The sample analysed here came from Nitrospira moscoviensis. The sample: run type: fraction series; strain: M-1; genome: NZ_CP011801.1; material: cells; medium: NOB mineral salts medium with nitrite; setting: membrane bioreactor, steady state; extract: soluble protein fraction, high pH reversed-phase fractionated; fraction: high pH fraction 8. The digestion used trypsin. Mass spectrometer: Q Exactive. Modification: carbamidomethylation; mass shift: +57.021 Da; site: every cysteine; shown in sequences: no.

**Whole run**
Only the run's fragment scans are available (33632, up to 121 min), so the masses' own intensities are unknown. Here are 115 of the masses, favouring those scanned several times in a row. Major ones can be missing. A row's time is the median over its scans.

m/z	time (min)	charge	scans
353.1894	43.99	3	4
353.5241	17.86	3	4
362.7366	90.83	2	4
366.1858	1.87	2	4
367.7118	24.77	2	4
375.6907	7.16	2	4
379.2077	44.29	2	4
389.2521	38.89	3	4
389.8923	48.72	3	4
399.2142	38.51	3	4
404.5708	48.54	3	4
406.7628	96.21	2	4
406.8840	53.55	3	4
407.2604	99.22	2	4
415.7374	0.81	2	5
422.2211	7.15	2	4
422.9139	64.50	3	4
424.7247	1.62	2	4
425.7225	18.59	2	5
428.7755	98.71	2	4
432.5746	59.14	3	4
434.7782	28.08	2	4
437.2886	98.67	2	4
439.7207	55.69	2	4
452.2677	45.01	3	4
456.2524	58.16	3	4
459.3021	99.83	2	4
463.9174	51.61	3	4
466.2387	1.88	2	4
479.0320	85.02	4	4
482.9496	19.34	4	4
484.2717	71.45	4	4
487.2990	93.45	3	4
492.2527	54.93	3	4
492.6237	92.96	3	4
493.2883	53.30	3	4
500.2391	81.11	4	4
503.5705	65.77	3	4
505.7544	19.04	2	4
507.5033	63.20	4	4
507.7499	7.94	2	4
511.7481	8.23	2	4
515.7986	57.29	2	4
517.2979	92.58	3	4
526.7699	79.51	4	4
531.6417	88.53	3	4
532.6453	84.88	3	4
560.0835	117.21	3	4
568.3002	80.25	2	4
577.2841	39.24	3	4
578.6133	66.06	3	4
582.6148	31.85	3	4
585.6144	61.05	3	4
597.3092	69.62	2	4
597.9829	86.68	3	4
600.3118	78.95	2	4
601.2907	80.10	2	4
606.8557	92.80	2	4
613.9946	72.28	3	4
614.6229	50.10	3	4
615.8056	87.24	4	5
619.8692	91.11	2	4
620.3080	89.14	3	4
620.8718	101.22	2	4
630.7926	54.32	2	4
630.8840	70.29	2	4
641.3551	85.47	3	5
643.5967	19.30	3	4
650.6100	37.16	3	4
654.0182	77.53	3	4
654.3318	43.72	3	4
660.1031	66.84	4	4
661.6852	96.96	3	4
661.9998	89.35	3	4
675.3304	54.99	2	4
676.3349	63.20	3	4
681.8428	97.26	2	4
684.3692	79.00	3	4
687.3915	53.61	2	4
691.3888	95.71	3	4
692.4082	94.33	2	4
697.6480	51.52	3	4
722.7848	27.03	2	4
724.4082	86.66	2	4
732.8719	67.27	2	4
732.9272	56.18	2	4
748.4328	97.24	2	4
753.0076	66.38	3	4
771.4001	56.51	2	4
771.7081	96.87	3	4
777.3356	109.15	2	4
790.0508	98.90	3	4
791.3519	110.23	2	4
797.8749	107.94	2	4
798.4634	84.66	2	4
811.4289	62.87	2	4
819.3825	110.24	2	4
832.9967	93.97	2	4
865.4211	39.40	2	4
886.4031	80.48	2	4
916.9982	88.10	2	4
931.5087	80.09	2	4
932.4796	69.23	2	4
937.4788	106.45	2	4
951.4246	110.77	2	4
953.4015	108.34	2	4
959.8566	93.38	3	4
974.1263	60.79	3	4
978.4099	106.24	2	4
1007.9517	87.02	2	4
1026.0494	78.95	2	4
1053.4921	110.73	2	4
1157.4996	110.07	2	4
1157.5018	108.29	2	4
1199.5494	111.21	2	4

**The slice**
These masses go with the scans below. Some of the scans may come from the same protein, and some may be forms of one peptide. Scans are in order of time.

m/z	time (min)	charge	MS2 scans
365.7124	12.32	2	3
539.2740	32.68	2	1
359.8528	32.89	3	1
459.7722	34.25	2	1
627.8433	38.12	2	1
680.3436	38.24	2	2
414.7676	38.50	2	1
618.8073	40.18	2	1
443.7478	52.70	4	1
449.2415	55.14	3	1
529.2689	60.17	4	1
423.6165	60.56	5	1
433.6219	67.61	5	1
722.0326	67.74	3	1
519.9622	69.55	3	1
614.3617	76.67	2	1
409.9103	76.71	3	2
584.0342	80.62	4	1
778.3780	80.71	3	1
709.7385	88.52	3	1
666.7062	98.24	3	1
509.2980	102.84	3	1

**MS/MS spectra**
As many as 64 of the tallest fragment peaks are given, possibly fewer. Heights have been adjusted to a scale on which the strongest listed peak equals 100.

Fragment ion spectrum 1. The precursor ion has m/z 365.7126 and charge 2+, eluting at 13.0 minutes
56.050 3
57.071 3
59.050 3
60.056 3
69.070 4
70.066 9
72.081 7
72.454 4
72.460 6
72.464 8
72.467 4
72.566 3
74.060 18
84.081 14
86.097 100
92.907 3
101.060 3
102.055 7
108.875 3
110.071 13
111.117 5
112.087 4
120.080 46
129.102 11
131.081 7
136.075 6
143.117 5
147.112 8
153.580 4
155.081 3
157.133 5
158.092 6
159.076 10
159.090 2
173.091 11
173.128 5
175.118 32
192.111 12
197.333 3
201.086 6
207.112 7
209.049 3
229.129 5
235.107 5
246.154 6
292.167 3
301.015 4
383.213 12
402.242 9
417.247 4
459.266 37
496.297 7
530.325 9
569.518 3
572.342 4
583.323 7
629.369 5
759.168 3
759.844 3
Call: TGIGGVAR - 0.99
Source protein: Glycoside hydrolase 15-related protein (NITMOv2_4215, A0A0K2GIA9)
Interpreted peaks: 86.097 (immonium L/I), 459.266 (y(5)), 175.118 (y(1)), 74.060 (a(1)), 159.076 (b(2)), 402.242 (y(4)), 72.081 (immonium V), 131.081 (a(2)), 246.154 (y(2)), 158.092 (y(1)-NH3), 629.369 (y(7)), 229.129 (y(2)-NH3), 572.342 (y(6)), 112.087 (immonium R-NH3)

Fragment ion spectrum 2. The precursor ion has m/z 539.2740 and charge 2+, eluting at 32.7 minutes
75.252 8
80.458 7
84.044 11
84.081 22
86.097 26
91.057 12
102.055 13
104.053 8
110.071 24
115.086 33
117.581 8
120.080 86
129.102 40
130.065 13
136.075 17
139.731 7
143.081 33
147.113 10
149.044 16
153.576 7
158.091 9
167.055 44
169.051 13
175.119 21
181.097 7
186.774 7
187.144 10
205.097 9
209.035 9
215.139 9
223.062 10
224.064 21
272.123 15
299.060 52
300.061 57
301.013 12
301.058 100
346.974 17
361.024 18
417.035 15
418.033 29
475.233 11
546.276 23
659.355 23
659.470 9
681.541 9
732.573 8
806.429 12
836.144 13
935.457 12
Call: AAEFLAHYR - 0.99
Source protein: Glycoside hydrolase 15-related protein (NITMOv2_4215, A0A0K2GIA9)
Interpreted peaks: 120.080 (immonium F), 115.086 (a(2)), 143.081 (b(2)), 86.097 (immonium L/I), 110.071 (immonium H), 659.355 (y(5)), 546.276 (y(4)), 175.119 (y(1)), 136.075 (immonium Y), 272.123 (b(3)), 102.055 (immonium E), 806.429 (y(6)), 935.457 (y(7)), 475.233 (y(3)), 84.044 (immonium E-H2O), 158.091 (y(1)-NH3)

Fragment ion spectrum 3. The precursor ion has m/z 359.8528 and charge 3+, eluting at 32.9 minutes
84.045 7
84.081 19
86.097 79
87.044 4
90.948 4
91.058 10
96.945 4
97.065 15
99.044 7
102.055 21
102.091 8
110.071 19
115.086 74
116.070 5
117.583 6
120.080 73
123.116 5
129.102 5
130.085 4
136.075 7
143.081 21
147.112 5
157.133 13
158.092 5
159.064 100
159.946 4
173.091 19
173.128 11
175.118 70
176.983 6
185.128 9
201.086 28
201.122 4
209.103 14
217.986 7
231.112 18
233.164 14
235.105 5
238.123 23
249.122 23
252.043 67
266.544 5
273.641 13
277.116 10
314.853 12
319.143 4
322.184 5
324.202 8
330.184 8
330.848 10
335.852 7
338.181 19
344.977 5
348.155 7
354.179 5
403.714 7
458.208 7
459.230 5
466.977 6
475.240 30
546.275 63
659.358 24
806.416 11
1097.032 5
Same neutral mass as scan 2, at another charge and at about the same time. Recurring here: scan 2's b(2), y(1), y(3), y(4) and y(5).
Call: AAEFLAHYR - 0.99
Source protein: Glycoside hydrolase 15-related protein (NITMOv2_4215, A0A0K2GIA9)
Interpreted peaks: 86.097 (immonium L/I), 115.086 (a(2)), 120.080 (immonium F), 175.118 (y(1)), 546.275 (y(4)), 475.240 (y(3)), 201.086 (int. AE), 659.358 (y(5)), 238.123 (y(3) 2+), 249.122 (int. EF-CO), 143.081 (b(2)), 102.055 (immonium E), 338.181 (y(2)), 110.071 (immonium H), 173.091 (int. AE-CO), 209.103 (int. AH), 157.133 (int. LA-CO), 273.641 (y(4) 2+), 277.116 (int. EF), 185.128 (int. LA), 330.184 (y(5) 2+), 403.714 (y(6) 2+), 84.045 (immonium E-H2O), 136.075 (immonium Y), 458.208 (y(3)-NH3), 348.155 (int. AEF), 354.179 (prec-NH3 3+), 322.184 (int. LAH), 158.092 (y(1)-NH3), 459.230 (y(7)-H2O 2+)

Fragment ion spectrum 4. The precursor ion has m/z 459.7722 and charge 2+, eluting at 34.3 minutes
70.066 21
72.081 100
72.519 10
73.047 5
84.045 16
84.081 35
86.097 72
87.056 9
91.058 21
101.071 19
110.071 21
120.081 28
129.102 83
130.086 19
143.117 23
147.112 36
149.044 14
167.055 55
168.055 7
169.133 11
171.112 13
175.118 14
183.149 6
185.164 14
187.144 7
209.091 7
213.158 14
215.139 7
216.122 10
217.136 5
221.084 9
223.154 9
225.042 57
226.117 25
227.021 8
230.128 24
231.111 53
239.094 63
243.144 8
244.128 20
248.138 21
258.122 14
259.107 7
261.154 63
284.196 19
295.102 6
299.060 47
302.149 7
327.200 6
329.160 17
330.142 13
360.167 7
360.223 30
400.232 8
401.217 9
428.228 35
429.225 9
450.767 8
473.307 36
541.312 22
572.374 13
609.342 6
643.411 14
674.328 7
Call: QFAVIVNK - 0.99
Source protein: sulfate adenylyltransferase (cysNC, A0A0K2G723)
Interpreted peaks: 72.081 (immonium V), 129.102 (y(1)-H2O), 86.097 (immonium L/I), 261.154 (y(2)), 147.112 (y(1)), 473.307 (y(4)), 84.081 (immonium K-NH3), 428.228 (b(4)-H2O), 360.223 (y(3)), 120.081 (immonium F), 143.117 (int. AV-CO), 541.312 (b(5)-H2O), 248.138 (a(2)), 244.128 (y(2)-NH3), 130.086 (y(1)-NH3), 101.071 (a(1)), 284.196 (int. AVI), 329.160 (b(3)-H2O), 84.045 (immonium Q-NH3), 258.122 (b(2)-H2O), 213.158 (int. VI), 185.164 (int. VI-CO), 643.411 (y(6)), 330.142 (b(3)-NH3), 572.374 (y(5)), 171.112 (int. AV), 87.056 (immonium N), 243.144 (y(2)-H2O), 450.767 (prec-H2O 2+), 259.107 (b(2)-NH3), 327.200 (int. IVN)

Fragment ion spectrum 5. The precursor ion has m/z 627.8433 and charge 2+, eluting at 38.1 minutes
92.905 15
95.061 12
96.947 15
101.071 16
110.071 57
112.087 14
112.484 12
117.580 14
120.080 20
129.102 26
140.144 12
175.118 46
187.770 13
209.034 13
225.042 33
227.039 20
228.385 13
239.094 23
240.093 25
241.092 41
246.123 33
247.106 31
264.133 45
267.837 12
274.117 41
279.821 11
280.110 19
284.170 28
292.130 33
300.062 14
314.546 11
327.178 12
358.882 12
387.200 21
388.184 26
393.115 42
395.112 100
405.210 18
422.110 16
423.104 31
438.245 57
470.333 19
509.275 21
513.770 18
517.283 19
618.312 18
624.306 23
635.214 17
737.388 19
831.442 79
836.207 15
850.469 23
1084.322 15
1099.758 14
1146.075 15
Call: QYIIIDAPGHK - 0.99
Source protein: sulfate adenylyltransferase (cysNC, A0A0K2G723)
Interpreted peaks: 438.245 (y(4)), 110.071 (immonium H), 264.133 (a(2)), 274.117 (b(2)-H2O), 292.130 (b(2)), 284.170 (y(2)), 388.184 (b(3)-NH3), 129.102 (y(1)-H2O), 850.469 (y(8)), 624.306 (y(6)), 387.200 (b(3)-H2O), 509.275 (y(5)), 737.388 (y(7)), 405.210 (b(3)), 101.071 (a(1))

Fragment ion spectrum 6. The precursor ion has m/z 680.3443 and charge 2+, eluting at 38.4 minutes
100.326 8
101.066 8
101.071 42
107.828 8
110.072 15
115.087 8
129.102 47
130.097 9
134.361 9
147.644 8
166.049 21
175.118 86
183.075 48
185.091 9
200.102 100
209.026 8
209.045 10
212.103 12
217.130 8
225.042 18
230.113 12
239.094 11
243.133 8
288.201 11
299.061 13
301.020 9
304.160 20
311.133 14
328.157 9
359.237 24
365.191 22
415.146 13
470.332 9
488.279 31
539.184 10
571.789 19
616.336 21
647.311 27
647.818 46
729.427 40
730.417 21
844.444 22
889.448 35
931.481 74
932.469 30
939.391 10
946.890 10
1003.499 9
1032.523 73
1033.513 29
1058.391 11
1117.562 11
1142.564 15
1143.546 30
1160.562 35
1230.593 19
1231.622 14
Call: AQQTSDLQEALR - 0.99
Source protein: Glycoside hydrolase 15-related protein (NITMOv2_4215, A0A0K2GIA9)
Interpreted peaks: 200.102 (b(2)), 175.118 (y(1)), 931.481 (y(8)), 1032.523 (y(9)), 183.075 (b(2)-NH3), 101.071 (immonium Q), 729.427 (y(6)), 488.279 (y(4)), 1143.546 (y(10)-NH3), 359.237 (y(3)), 844.444 (y(7)), 616.336 (y(5)), 571.789 (y(10)-H2O 2+), 1142.564 (y(10)-H2O), 311.133 (b(3)-NH3), 212.103 (int. QT-H2O), 230.113 (int. QT), 288.201 (y(2)), 328.157 (b(3))

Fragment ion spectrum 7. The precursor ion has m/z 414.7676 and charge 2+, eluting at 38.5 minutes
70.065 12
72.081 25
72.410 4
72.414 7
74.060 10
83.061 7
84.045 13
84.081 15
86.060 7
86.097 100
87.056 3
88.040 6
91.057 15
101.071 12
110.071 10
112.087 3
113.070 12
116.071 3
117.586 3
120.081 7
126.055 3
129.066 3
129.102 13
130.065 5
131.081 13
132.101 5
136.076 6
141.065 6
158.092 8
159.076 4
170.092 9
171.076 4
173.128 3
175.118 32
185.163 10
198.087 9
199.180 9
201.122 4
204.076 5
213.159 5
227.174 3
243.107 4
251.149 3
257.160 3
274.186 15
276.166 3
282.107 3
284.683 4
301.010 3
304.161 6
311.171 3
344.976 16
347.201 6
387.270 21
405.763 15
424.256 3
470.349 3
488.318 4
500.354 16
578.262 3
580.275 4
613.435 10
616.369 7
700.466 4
Call: QSLLIVR - 0.99
Source protein: Glycoside hydrolase 15-related protein (NITMOv2_4215, A0A0K2GIA9)
Interpreted peaks: 86.097 (immonium L/I), 175.118 (y(1)), 72.081 (immonium V), 387.270 (y(3)), 500.354 (y(4)), 274.186 (y(2)), 405.763 (prec-H2O 2+), 84.045 (immonium Q-NH3), 101.071 (a(1)), 613.435 (y(5)), 185.163 (int. IV-CO), 198.087 (b(2)-H2O), 199.180 (int. LL-CO), 158.092 (y(1)-NH3), 213.159 (int. IV), 700.466 (y(6)), 201.122 (int. SL), 257.160 (y(2)-NH3), 112.087 (immonium R-NH3), 227.174 (int. LL), 311.171 (b(3)-H2O), 173.128 (int. SL-CO), 424.256 (b(4)-H2O)

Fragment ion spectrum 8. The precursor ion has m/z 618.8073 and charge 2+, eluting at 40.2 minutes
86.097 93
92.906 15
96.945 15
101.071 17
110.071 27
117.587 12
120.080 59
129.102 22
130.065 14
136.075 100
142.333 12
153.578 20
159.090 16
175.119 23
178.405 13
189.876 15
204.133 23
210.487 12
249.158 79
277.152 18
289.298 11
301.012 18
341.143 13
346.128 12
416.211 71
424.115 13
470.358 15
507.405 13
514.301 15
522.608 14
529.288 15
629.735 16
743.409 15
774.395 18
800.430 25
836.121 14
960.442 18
Call: LYADTGSLPDGK - 0.90
Source protein: sulfate adenylyltransferase (cysNC, A0A0K2G723)
Interpreted peaks: 136.075 (immonium Y), 86.097 (immonium L/I), 249.158 (a(2)), 416.211 (y(4)), 204.133 (y(2)), 129.102 (y(1)-H2O), 277.152 (b(2)), 774.395 (y(8))

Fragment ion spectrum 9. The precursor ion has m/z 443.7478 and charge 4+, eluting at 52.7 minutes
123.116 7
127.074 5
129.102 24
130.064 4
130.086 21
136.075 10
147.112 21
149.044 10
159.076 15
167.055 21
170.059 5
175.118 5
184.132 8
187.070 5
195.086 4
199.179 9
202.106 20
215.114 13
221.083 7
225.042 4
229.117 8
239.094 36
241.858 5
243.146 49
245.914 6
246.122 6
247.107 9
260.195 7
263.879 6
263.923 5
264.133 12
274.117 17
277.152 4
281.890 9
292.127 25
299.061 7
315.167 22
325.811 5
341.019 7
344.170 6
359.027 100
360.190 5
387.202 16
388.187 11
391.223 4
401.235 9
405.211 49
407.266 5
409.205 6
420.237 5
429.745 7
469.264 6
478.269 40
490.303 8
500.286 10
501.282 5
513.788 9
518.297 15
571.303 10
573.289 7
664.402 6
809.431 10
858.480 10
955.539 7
Relative to scan 5, the neutral mass is about 517.29 Da heavier. Shared peaks include scan 5's b(2) and b(3). Shifted by that mass: scan 5's y(4) to 955.539 (y(8) here).
Call: QYIIIDAPGHKEFLK - 0.99
Source protein: sulfate adenylyltransferase (cysNC, A0A0K2G723)
Interpreted peaks: 405.211 (b(3)), 478.269 (y(8) 2+), 292.127 (b(2)), 129.102 (y(1)-H2O), 130.086 (y(1)-NH3), 147.112 (y(1)), 274.117 (b(2)-H2O), 387.202 (b(3)-H2O), 518.297 (b(4)), 264.133 (a(2)), 388.187 (b(3)-NH3), 571.303 (y(10) 2+), 500.286 (b(4)-H2O), 136.075 (immonium Y), 858.480 (y(7)), 513.788 (y(9) 2+), 401.235 (y(6) 2+), 490.303 (a(4)), 429.745 (y(7) 2+), 260.195 (y(2)), 955.539 (y(8)), 664.402 (y(5)), 469.264 (y(8)-H2O 2+), 420.237 (int. PGHK), 407.266 (y(3))

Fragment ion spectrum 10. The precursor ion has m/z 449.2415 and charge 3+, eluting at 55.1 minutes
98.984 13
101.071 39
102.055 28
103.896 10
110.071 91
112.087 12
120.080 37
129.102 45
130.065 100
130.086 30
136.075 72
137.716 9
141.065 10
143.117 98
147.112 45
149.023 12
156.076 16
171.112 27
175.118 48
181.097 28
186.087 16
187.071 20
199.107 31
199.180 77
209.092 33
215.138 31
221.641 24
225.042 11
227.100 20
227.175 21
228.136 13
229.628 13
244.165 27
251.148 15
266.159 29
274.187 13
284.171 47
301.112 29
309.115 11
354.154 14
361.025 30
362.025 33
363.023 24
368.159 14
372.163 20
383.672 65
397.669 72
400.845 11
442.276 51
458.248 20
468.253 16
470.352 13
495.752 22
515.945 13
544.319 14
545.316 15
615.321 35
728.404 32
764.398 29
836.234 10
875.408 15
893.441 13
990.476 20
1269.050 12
Call: IIEPEGYFLHK - 0.99
Source protein: Glycoside hydrolase 15-related protein (NITMOv2_4215, A0A0K2GIA9)
Interpreted peaks: 110.071 (immonium H), 199.180 (a(2)), 136.075 (immonium Y), 284.171 (y(2)), 129.102 (y(1)-H2O), 147.112 (y(1)), 120.080 (immonium F), 130.086 (y(1)-NH3), 764.398 (y(6)), 266.159 (y(2)-H2O), 102.055 (immonium E), 495.752 (y(8) 2+), 227.175 (b(2)), 544.319 (y(4)), 368.159 (int. GYF), 893.441 (y(7))

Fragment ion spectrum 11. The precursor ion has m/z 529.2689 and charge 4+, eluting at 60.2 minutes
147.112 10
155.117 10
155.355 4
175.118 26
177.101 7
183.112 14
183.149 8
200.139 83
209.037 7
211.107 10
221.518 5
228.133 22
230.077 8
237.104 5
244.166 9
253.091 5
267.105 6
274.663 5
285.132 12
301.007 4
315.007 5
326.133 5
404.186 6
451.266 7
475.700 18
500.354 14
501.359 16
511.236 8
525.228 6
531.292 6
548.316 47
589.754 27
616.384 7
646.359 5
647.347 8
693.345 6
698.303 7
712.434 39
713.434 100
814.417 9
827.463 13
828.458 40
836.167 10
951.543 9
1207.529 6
Call: HFEHFHDVEFIKPLYR - 0.99
Source protein: Glycoside hydrolase 15-related protein (NITMOv2_4215, A0A0K2GIA9)
Interpreted peaks: 548.316 (y(4)), 589.754 (b(9) 2+), 175.118 (y(1)), 475.700 (b(7) 2+), 285.132 (b(2)), 451.266 (y(3)), 698.303 (b(5)), 531.292 (y(4)-NH3), 525.228 (b(8) 2+), 274.663 (y(4) 2+)

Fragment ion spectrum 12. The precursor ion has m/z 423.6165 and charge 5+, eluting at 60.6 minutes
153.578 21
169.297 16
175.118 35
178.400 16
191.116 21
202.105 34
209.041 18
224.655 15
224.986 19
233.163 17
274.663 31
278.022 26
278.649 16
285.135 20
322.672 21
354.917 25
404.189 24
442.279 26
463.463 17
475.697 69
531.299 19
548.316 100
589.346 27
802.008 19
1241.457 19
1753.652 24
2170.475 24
Same neutral mass as scan 11, in a different charge state and at about the same time. Recurring here: that scan's b(2), b(7) 2+, y(1), y(4) and y(4) 2+.
Call: HFEHFHDVEFIKPLYR - 0.90
Source protein: Glycoside hydrolase 15-related protein (NITMOv2_4215, A0A0K2GIA9)
Interpreted peaks: 548.316 (y(4)), 475.697 (b(7) 2+), 175.118 (y(1)), 274.663 (y(4) 2+), 285.135 (b(2))

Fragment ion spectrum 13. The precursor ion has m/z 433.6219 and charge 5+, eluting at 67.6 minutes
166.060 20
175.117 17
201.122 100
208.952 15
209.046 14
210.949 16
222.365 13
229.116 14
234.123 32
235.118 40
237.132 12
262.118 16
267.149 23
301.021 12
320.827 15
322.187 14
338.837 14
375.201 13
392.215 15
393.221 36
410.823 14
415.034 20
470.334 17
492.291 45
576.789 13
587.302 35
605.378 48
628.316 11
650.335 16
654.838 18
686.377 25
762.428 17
Call: DLFFPHVGLENHAVGHAFR as its M+1 isotope - 0.90
Source protein: Glycoside hydrolase 15-related protein (NITMOv2_4215, A0A0K2GIA9)
Interpreted peaks: 201.122 (a(2)), 393.221 (y(3)), 587.302 (y(5)), 686.377 (y(6)), 175.117 (y(1)), 229.116 (b(2)), 322.187 (y(2))

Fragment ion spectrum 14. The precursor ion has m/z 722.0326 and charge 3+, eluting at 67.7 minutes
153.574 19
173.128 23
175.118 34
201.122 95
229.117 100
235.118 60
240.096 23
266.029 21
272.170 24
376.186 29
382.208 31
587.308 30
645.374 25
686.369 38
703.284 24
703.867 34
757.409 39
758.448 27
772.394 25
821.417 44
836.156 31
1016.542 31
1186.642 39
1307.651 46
Call: DLFFPHVGLENHAVGHAFR as its M+1 isotope - 0.99
Source protein: Glycoside hydrolase 15-related protein (NITMOv2_4215, A0A0K2GIA9)
Interpreted peaks: 229.117 (b(2)), 201.122 (a(2)), 235.118 (int. PH), 1307.651 (y(12)), 757.409 (y(7)), 686.369 (y(6)), 703.867 (y(13) 2+), 175.118 (y(1)), 587.308 (y(5)), 376.186 (b(3)), 772.394 (y(14) 2+)

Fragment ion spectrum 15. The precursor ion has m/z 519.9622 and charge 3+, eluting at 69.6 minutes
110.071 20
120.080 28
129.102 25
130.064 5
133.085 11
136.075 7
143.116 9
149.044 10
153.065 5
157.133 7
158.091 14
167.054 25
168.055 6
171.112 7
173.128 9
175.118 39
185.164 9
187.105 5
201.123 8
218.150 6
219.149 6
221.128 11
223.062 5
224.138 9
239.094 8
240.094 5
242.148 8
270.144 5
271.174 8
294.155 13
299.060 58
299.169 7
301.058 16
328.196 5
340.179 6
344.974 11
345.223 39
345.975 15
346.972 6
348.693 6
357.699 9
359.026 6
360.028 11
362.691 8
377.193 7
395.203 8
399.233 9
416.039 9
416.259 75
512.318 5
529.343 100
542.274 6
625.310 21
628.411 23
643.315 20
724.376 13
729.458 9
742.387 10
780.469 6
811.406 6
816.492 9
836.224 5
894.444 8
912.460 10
Call: GVHTFTVSTVIAGLR - 0.99
Source protein: Glycoside hydrolase 15-related protein (NITMOv2_4215, A0A0K2GIA9)
Interpreted peaks: 529.343 (y(5)), 416.259 (y(4)), 345.223 (y(3)), 175.118 (y(1)), 120.080 (immonium F), 129.102 (a(2)), 628.411 (y(6)), 625.310 (b(6)-H2O), 643.315 (b(6)), 110.071 (immonium H), 158.091 (y(1)-NH3), 724.376 (b(7)-H2O), 294.155 (b(3)), 742.387 (b(7)), 912.460 (b(9)-H2O), 173.128 (int. TV-CO), 816.492 (y(8)), 729.458 (y(7)), 399.233 (y(4)-NH3), 143.116 (int. GL-CO), 242.148 (int. IAG), 271.174 (y(2)-NH3), 201.123 (int. TV), 362.691 (b(7)-H2O 2+), 395.203 (b(4)), 377.193 (b(4)-H2O), 171.112 (int. GL), 811.406 (b(8)-H2O), 542.274 (b(5)), 512.318 (y(5)-NH3), 328.196 (y(3)-NH3), 187.105 (int. VS)

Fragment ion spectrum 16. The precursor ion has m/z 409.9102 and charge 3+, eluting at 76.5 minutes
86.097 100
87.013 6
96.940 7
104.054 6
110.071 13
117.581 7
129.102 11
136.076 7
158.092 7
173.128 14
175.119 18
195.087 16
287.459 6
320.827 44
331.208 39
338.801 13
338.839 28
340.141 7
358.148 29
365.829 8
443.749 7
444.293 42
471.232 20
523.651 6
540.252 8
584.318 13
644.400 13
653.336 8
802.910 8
Call: HGYLLSLLGVR - 0.99
Source protein: sulfate adenylyltransferase (cysNC, A0A0K2G723)
Interpreted peaks: 86.097 (immonium L/I), 444.293 (y(4)), 331.208 (y(3)), 358.148 (b(3)), 471.232 (b(4)), 175.119 (y(1)), 195.087 (b(2)), 110.071 (immonium H), 584.318 (b(5)), 644.400 (y(6)), 653.336 (b(6)-H2O), 340.141 (b(3)-H2O), 158.092 (y(1)-NH3), 136.076 (immonium Y)

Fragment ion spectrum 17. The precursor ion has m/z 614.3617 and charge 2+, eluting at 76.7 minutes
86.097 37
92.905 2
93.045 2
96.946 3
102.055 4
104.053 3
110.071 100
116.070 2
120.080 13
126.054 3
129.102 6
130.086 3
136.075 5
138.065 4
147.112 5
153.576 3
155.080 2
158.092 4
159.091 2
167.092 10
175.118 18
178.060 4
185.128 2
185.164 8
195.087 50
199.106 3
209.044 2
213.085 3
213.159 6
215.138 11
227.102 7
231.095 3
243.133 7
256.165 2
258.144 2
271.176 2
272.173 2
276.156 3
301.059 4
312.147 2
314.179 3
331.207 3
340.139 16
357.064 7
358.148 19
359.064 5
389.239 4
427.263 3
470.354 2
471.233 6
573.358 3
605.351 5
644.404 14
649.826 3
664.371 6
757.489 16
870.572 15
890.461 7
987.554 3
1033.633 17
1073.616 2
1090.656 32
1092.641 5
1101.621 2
Same neutral mass as scan 16, in a different charge state and at about the same time. Recurring here: scan 16's b(2), b(3), b(4), y(1), y(3) and y(6).
Call: HGYLLSLLGVR - 0.99
Source protein: sulfate adenylyltransferase (cysNC, A0A0K2G723)
Interpreted peaks: 110.071 (immonium H), 195.087 (b(2)), 86.097 (immonium L/I), 1090.656 (y(10)), 358.148 (b(3)), 175.118 (y(1)), 1033.633 (y(9)), 757.489 (y(7)), 340.139 (b(3)-H2O), 870.572 (y(8)), 644.404 (y(6)), 167.092 (a(2)), 471.233 (b(4)), 136.075 (immonium Y), 605.351 (prec-H2O 2+), 158.092 (y(1)-NH3), 331.207 (y(3)), 314.179 (y(3)-NH3), 427.263 (y(4)-NH3)

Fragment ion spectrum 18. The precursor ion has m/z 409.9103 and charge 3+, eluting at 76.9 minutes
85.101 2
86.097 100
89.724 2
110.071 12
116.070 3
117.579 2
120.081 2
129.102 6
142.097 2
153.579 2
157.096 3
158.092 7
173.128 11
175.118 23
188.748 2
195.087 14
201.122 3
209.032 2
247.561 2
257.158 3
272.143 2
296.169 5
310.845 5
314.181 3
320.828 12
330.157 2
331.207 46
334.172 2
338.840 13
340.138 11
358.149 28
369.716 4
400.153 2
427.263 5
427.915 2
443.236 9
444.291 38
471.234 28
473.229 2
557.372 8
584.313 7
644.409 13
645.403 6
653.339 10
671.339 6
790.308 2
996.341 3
Same neutral mass as scan 17, at another charge and at about the same time. Recurring here: scan 17's b(2), b(3), b(4), y(1), y(3) and y(6).
Call: HGYLLSLLGVR - 0.99
Source protein: sulfate adenylyltransferase (cysNC, A0A0K2G723)
Interpreted peaks: 86.097 (immonium L/I), 331.207 (y(3)), 444.291 (y(4)), 471.234 (b(4)), 358.149 (b(3)), 175.118 (y(1)), 195.087 (b(2)), 644.409 (y(6)), 110.071 (immonium H), 340.138 (b(3)-H2O), 173.128 (int. LS-CO), 653.339 (b(6)-H2O), 443.236 (a(4)), 557.372 (y(5)), 584.313 (b(5)), 158.092 (y(1)-NH3), 129.102 (int. GV-CO), 427.263 (y(4)-NH3), 314.181 (y(3)-NH3), 157.096 (int. GV), 257.158 (y(2)-NH3), 201.122 (int. LS), 330.157 (a(3)), 334.172 (int. GYL)

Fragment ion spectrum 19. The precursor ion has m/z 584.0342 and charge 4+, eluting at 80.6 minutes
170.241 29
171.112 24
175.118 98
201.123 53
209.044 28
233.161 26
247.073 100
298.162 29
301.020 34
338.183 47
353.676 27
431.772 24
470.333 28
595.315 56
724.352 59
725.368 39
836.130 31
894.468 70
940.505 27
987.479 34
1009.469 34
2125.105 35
Call: MDLVGYRQDVFDGIEKEYR - 0.90
Source protein: sulfate adenylyltransferase (cysNC, A0A0K2G723)
Interpreted peaks: 247.073 (b(2)), 175.118 (y(1)), 894.468 (y(7)), 724.352 (y(5)), 595.315 (y(4)), 338.183 (y(2)), 987.479 (y(16) 2+), 1009.469 (y(8)), 298.162 (y(4) 2+), 353.676 (y(5)-H2O 2+), 171.112 (int. GI)

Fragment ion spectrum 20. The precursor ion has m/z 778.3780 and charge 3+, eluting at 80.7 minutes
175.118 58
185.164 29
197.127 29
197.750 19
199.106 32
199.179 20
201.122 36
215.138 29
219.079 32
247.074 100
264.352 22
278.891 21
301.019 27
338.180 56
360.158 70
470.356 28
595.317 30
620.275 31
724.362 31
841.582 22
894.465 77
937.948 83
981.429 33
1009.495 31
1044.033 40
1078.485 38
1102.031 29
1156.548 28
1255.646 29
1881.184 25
The same neutral mass as scan 19, at another charge and at about the same time. Shared peaks include scan 19's b(2), y(1), y(2), y(4), y(5) and y(7).
Call: MDLVGYRQDVFDGIEKEYR - 0.99
Source protein: sulfate adenylyltransferase (cysNC, A0A0K2G723)
Interpreted peaks: 247.074 (b(2)), 937.948 (y(15) 2+), 894.465 (y(7)), 360.158 (b(3)), 175.118 (y(1)), 338.180 (y(2)), 1044.033 (y(17) 2+), 1078.485 (b(9)), 219.079 (a(2)), 724.362 (y(5)), 1009.495 (y(8)), 595.317 (y(4)), 1156.548 (y(9))

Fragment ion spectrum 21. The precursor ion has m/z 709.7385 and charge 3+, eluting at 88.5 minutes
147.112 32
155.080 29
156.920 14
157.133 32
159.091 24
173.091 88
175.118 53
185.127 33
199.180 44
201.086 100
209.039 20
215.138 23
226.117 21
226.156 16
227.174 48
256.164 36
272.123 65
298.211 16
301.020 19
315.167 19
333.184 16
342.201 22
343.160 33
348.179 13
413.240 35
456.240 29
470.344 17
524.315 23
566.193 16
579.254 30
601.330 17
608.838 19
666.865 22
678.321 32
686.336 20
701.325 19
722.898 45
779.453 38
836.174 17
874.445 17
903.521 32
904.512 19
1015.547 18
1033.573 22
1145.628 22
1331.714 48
Call: AEAALLLIDALEGVKEQSKK as its M+1 isotope - 0.99
Source protein: sulfate adenylyltransferase (cysNC, A0A0K2G723)
Interpreted peaks: 201.086 (b(2)), 173.091 (a(2)), 272.123 (b(3)), 1331.714 (y(12)), 227.174 (int. LL), 722.898 (y(13) 2+), 199.180 (int. LL-CO), 779.453 (y(14) 2+), 256.164 (int. AAL), 413.240 (int. LIDA), 185.127 (int. AL), 343.160 (b(4)), 147.112 (y(1)), 903.521 (y(8)), 157.133 (int. AL-CO), 456.240 (b(5)), 342.201 (int. LID), 315.167 (a(4)), 608.838 (y(11) 2+), 1015.547 (y(9)-NH3), 601.330 (y(5)-H2O), 298.211 (int. ALL)

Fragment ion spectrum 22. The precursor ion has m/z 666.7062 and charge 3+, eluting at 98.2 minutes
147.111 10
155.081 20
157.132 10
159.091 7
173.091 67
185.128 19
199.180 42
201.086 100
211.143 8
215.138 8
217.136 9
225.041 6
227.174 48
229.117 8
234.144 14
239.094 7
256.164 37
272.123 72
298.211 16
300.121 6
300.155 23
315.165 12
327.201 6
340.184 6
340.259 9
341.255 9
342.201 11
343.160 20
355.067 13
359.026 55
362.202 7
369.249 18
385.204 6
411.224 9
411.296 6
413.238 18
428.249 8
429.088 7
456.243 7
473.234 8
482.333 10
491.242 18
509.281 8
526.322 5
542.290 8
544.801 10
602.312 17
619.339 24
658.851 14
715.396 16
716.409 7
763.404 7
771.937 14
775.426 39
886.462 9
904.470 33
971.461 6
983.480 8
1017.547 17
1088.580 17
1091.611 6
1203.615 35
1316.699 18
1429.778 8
Call: AEAALLLIDALEGVKEQSK - 0.99
Source protein: sulfate adenylyltransferase (cysNC, A0A0K2G723)
Interpreted peaks: 201.086 (b(2)), 272.123 (b(3)), 173.091 (a(2)), 227.174 (int. LL), 199.180 (int. LL-CO), 775.426 (y(7)), 256.164 (int. AAL), 1203.615 (y(11)), 904.470 (y(8)), 619.339 (y(5)), 300.155 (int. IDA), 343.160 (b(4)), 185.128 (int. AL), 369.249 (int. AALL), 1316.699 (y(12)), 491.242 (y(4)), 413.238 (int. LIDA), 1017.547 (y(9)), 602.312 (y(11) 2+), 1088.580 (y(10)), 715.396 (y(13) 2+), 298.211 (int. ALL), 658.851 (y(12) 2+), 771.937 (y(14) 2+), 234.144 (y(2)), 315.165 (a(4)), 342.201 (int. LID), 157.132 (int. AL-CO), 147.111 (y(1)), 544.801 (y(10) 2+), 886.462 (y(8)-H2O), 340.259 (int. LLL), 473.234 (y(4)-H2O), 229.117 (int. ID), 509.281 (y(9) 2+), 1429.778 (y(13)), 428.249 (a(5)), 362.202 (y(3)), 456.243 (b(5)), 385.204 (int. EAAL), 411.296 (int. ALLL)

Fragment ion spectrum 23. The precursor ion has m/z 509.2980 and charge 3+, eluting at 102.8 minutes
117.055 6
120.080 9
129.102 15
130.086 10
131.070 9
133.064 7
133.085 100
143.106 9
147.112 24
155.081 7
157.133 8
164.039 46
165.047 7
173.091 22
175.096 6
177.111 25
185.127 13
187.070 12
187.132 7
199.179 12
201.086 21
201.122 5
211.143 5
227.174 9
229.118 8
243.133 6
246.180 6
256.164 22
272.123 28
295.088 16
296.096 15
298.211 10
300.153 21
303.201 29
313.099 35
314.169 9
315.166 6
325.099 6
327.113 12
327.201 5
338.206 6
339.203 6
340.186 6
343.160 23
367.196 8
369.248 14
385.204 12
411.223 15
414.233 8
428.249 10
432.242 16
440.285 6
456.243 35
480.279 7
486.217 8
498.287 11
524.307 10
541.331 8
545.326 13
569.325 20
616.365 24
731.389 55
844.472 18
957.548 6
Compared with scan 22, this peptide measures about 472.22 Da lighter. Shared peaks include that scan's b(2), b(3), b(4), b(5) and y(1). Moved by the same mass: scan 22's y(7) to 303.201 (y(3) here), y(8) to 432.242 (y(4) here), y(9) to 545.326 (y(5) here), y(10) to 616.365 (y(6) here), y(11) to 731.389 (y(7) here).
Call: AEAALLLIDALEGVK - 0.99
Source protein: sulfate adenylyltransferase (cysNC, A0A0K2G723)
Interpreted peaks: 731.389 (y(7)), 456.243 (b(5)), 303.201 (y(3)), 272.123 (b(3)), 147.112 (y(1)), 616.365 (y(6)), 343.160 (b(4)), 173.091 (a(2)), 256.164 (int. AAL), 201.086 (b(2)), 300.153 (int. IDA), 569.325 (b(6)), 844.472 (y(8)), 432.242 (y(4)), 129.102 (y(1)-H2O), 369.248 (int. AALL), 545.326 (y(5)), 385.204 (int. EAAL), 130.086 (y(1)-NH3), 428.249 (a(5)), 298.211 (int. ALL), 314.169 (int. ALE), 414.233 (y(4)-H2O), 541.331 (a(6)), 957.548 (y(9)), 315.166 (a(4)), 246.180 (y(2))

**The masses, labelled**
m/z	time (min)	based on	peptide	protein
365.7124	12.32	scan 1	TGIGGVAR	Glycoside hydrolase 15-related protein (A0A0K2GIA9)
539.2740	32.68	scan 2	AAEFLAHYR	Glycoside hydrolase 15-related protein (A0A0K2GIA9)
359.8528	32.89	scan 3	AAEFLAHYR	Glycoside hydrolase 15-related protein (A0A0K2GIA9)
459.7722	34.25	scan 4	QFAVIVNK	cysNC
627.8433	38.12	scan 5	QYIIIDAPGHK	cysNC
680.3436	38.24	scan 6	AQQTSDLQEALR	Glycoside hydrolase 15-related protein (A0A0K2GIA9)
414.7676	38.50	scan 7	QSLLIVR	Glycoside hydrolase 15-related protein (A0A0K2GIA9)
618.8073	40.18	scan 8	LYADTGSLPDGK	cysNC
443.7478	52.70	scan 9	QYIIIDAPGHKEFLK	cysNC
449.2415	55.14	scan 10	IIEPEGYFLHK	Glycoside hydrolase 15-related protein (A0A0K2GIA9)
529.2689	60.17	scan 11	HFEHFHDVEFIKPLYR	Glycoside hydrolase 15-related protein (A0A0K2GIA9)
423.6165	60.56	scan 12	HFEHFHDVEFIKPLYR	Glycoside hydrolase 15-related protein (A0A0K2GIA9)
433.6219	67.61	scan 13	DLFFPHVGLENHAVGHAFR as its M+1 isotope	Glycoside hydrolase 15-related protein (A0A0K2GIA9)
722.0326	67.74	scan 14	DLFFPHVGLENHAVGHAFR as its M+1 isotope	Glycoside hydrolase 15-related protein (A0A0K2GIA9)
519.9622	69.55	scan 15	GVHTFTVSTVIAGLR	Glycoside hydrolase 15-related protein (A0A0K2GIA9)
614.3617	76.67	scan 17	HGYLLSLLGVR	cysNC
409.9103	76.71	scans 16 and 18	HGYLLSLLGVR	cysNC
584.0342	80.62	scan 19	MDLVGYRQDVFDGIEKEYR	cysNC
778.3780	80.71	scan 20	MDLVGYRQDVFDGIEKEYR	cysNC
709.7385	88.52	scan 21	AEAALLLIDALEGVKEQSKK as its M+1 isotope	cysNC
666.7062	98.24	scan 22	AEAALLLIDALEGVKEQSK	cysNC
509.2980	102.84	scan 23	AEAALLLIDALEGVK	cysNC

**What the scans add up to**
- Scans 1, 2, 3, 6, 7, 10, 11, 12, 13, 14 and 15: 8 peptides of Glycoside hydrolase 15-related protein (NITMOv2_4215, A0A0K2GIA9). These scans cover residues 48-66, 300-306, 365-375, 414-429, 435-443, 462-476, 570-577 and 614-625 of its 690 residues.
- Scans 4, 5, 8, 9, 16, 17, 18, 19, 20, 21, 22 and 23: 9 peptides of sulfate adenylyltransferase (cysNC, A0A0K2G723). These scans cover residues 33-44, 91-105 and 114-171 of its 616 residues.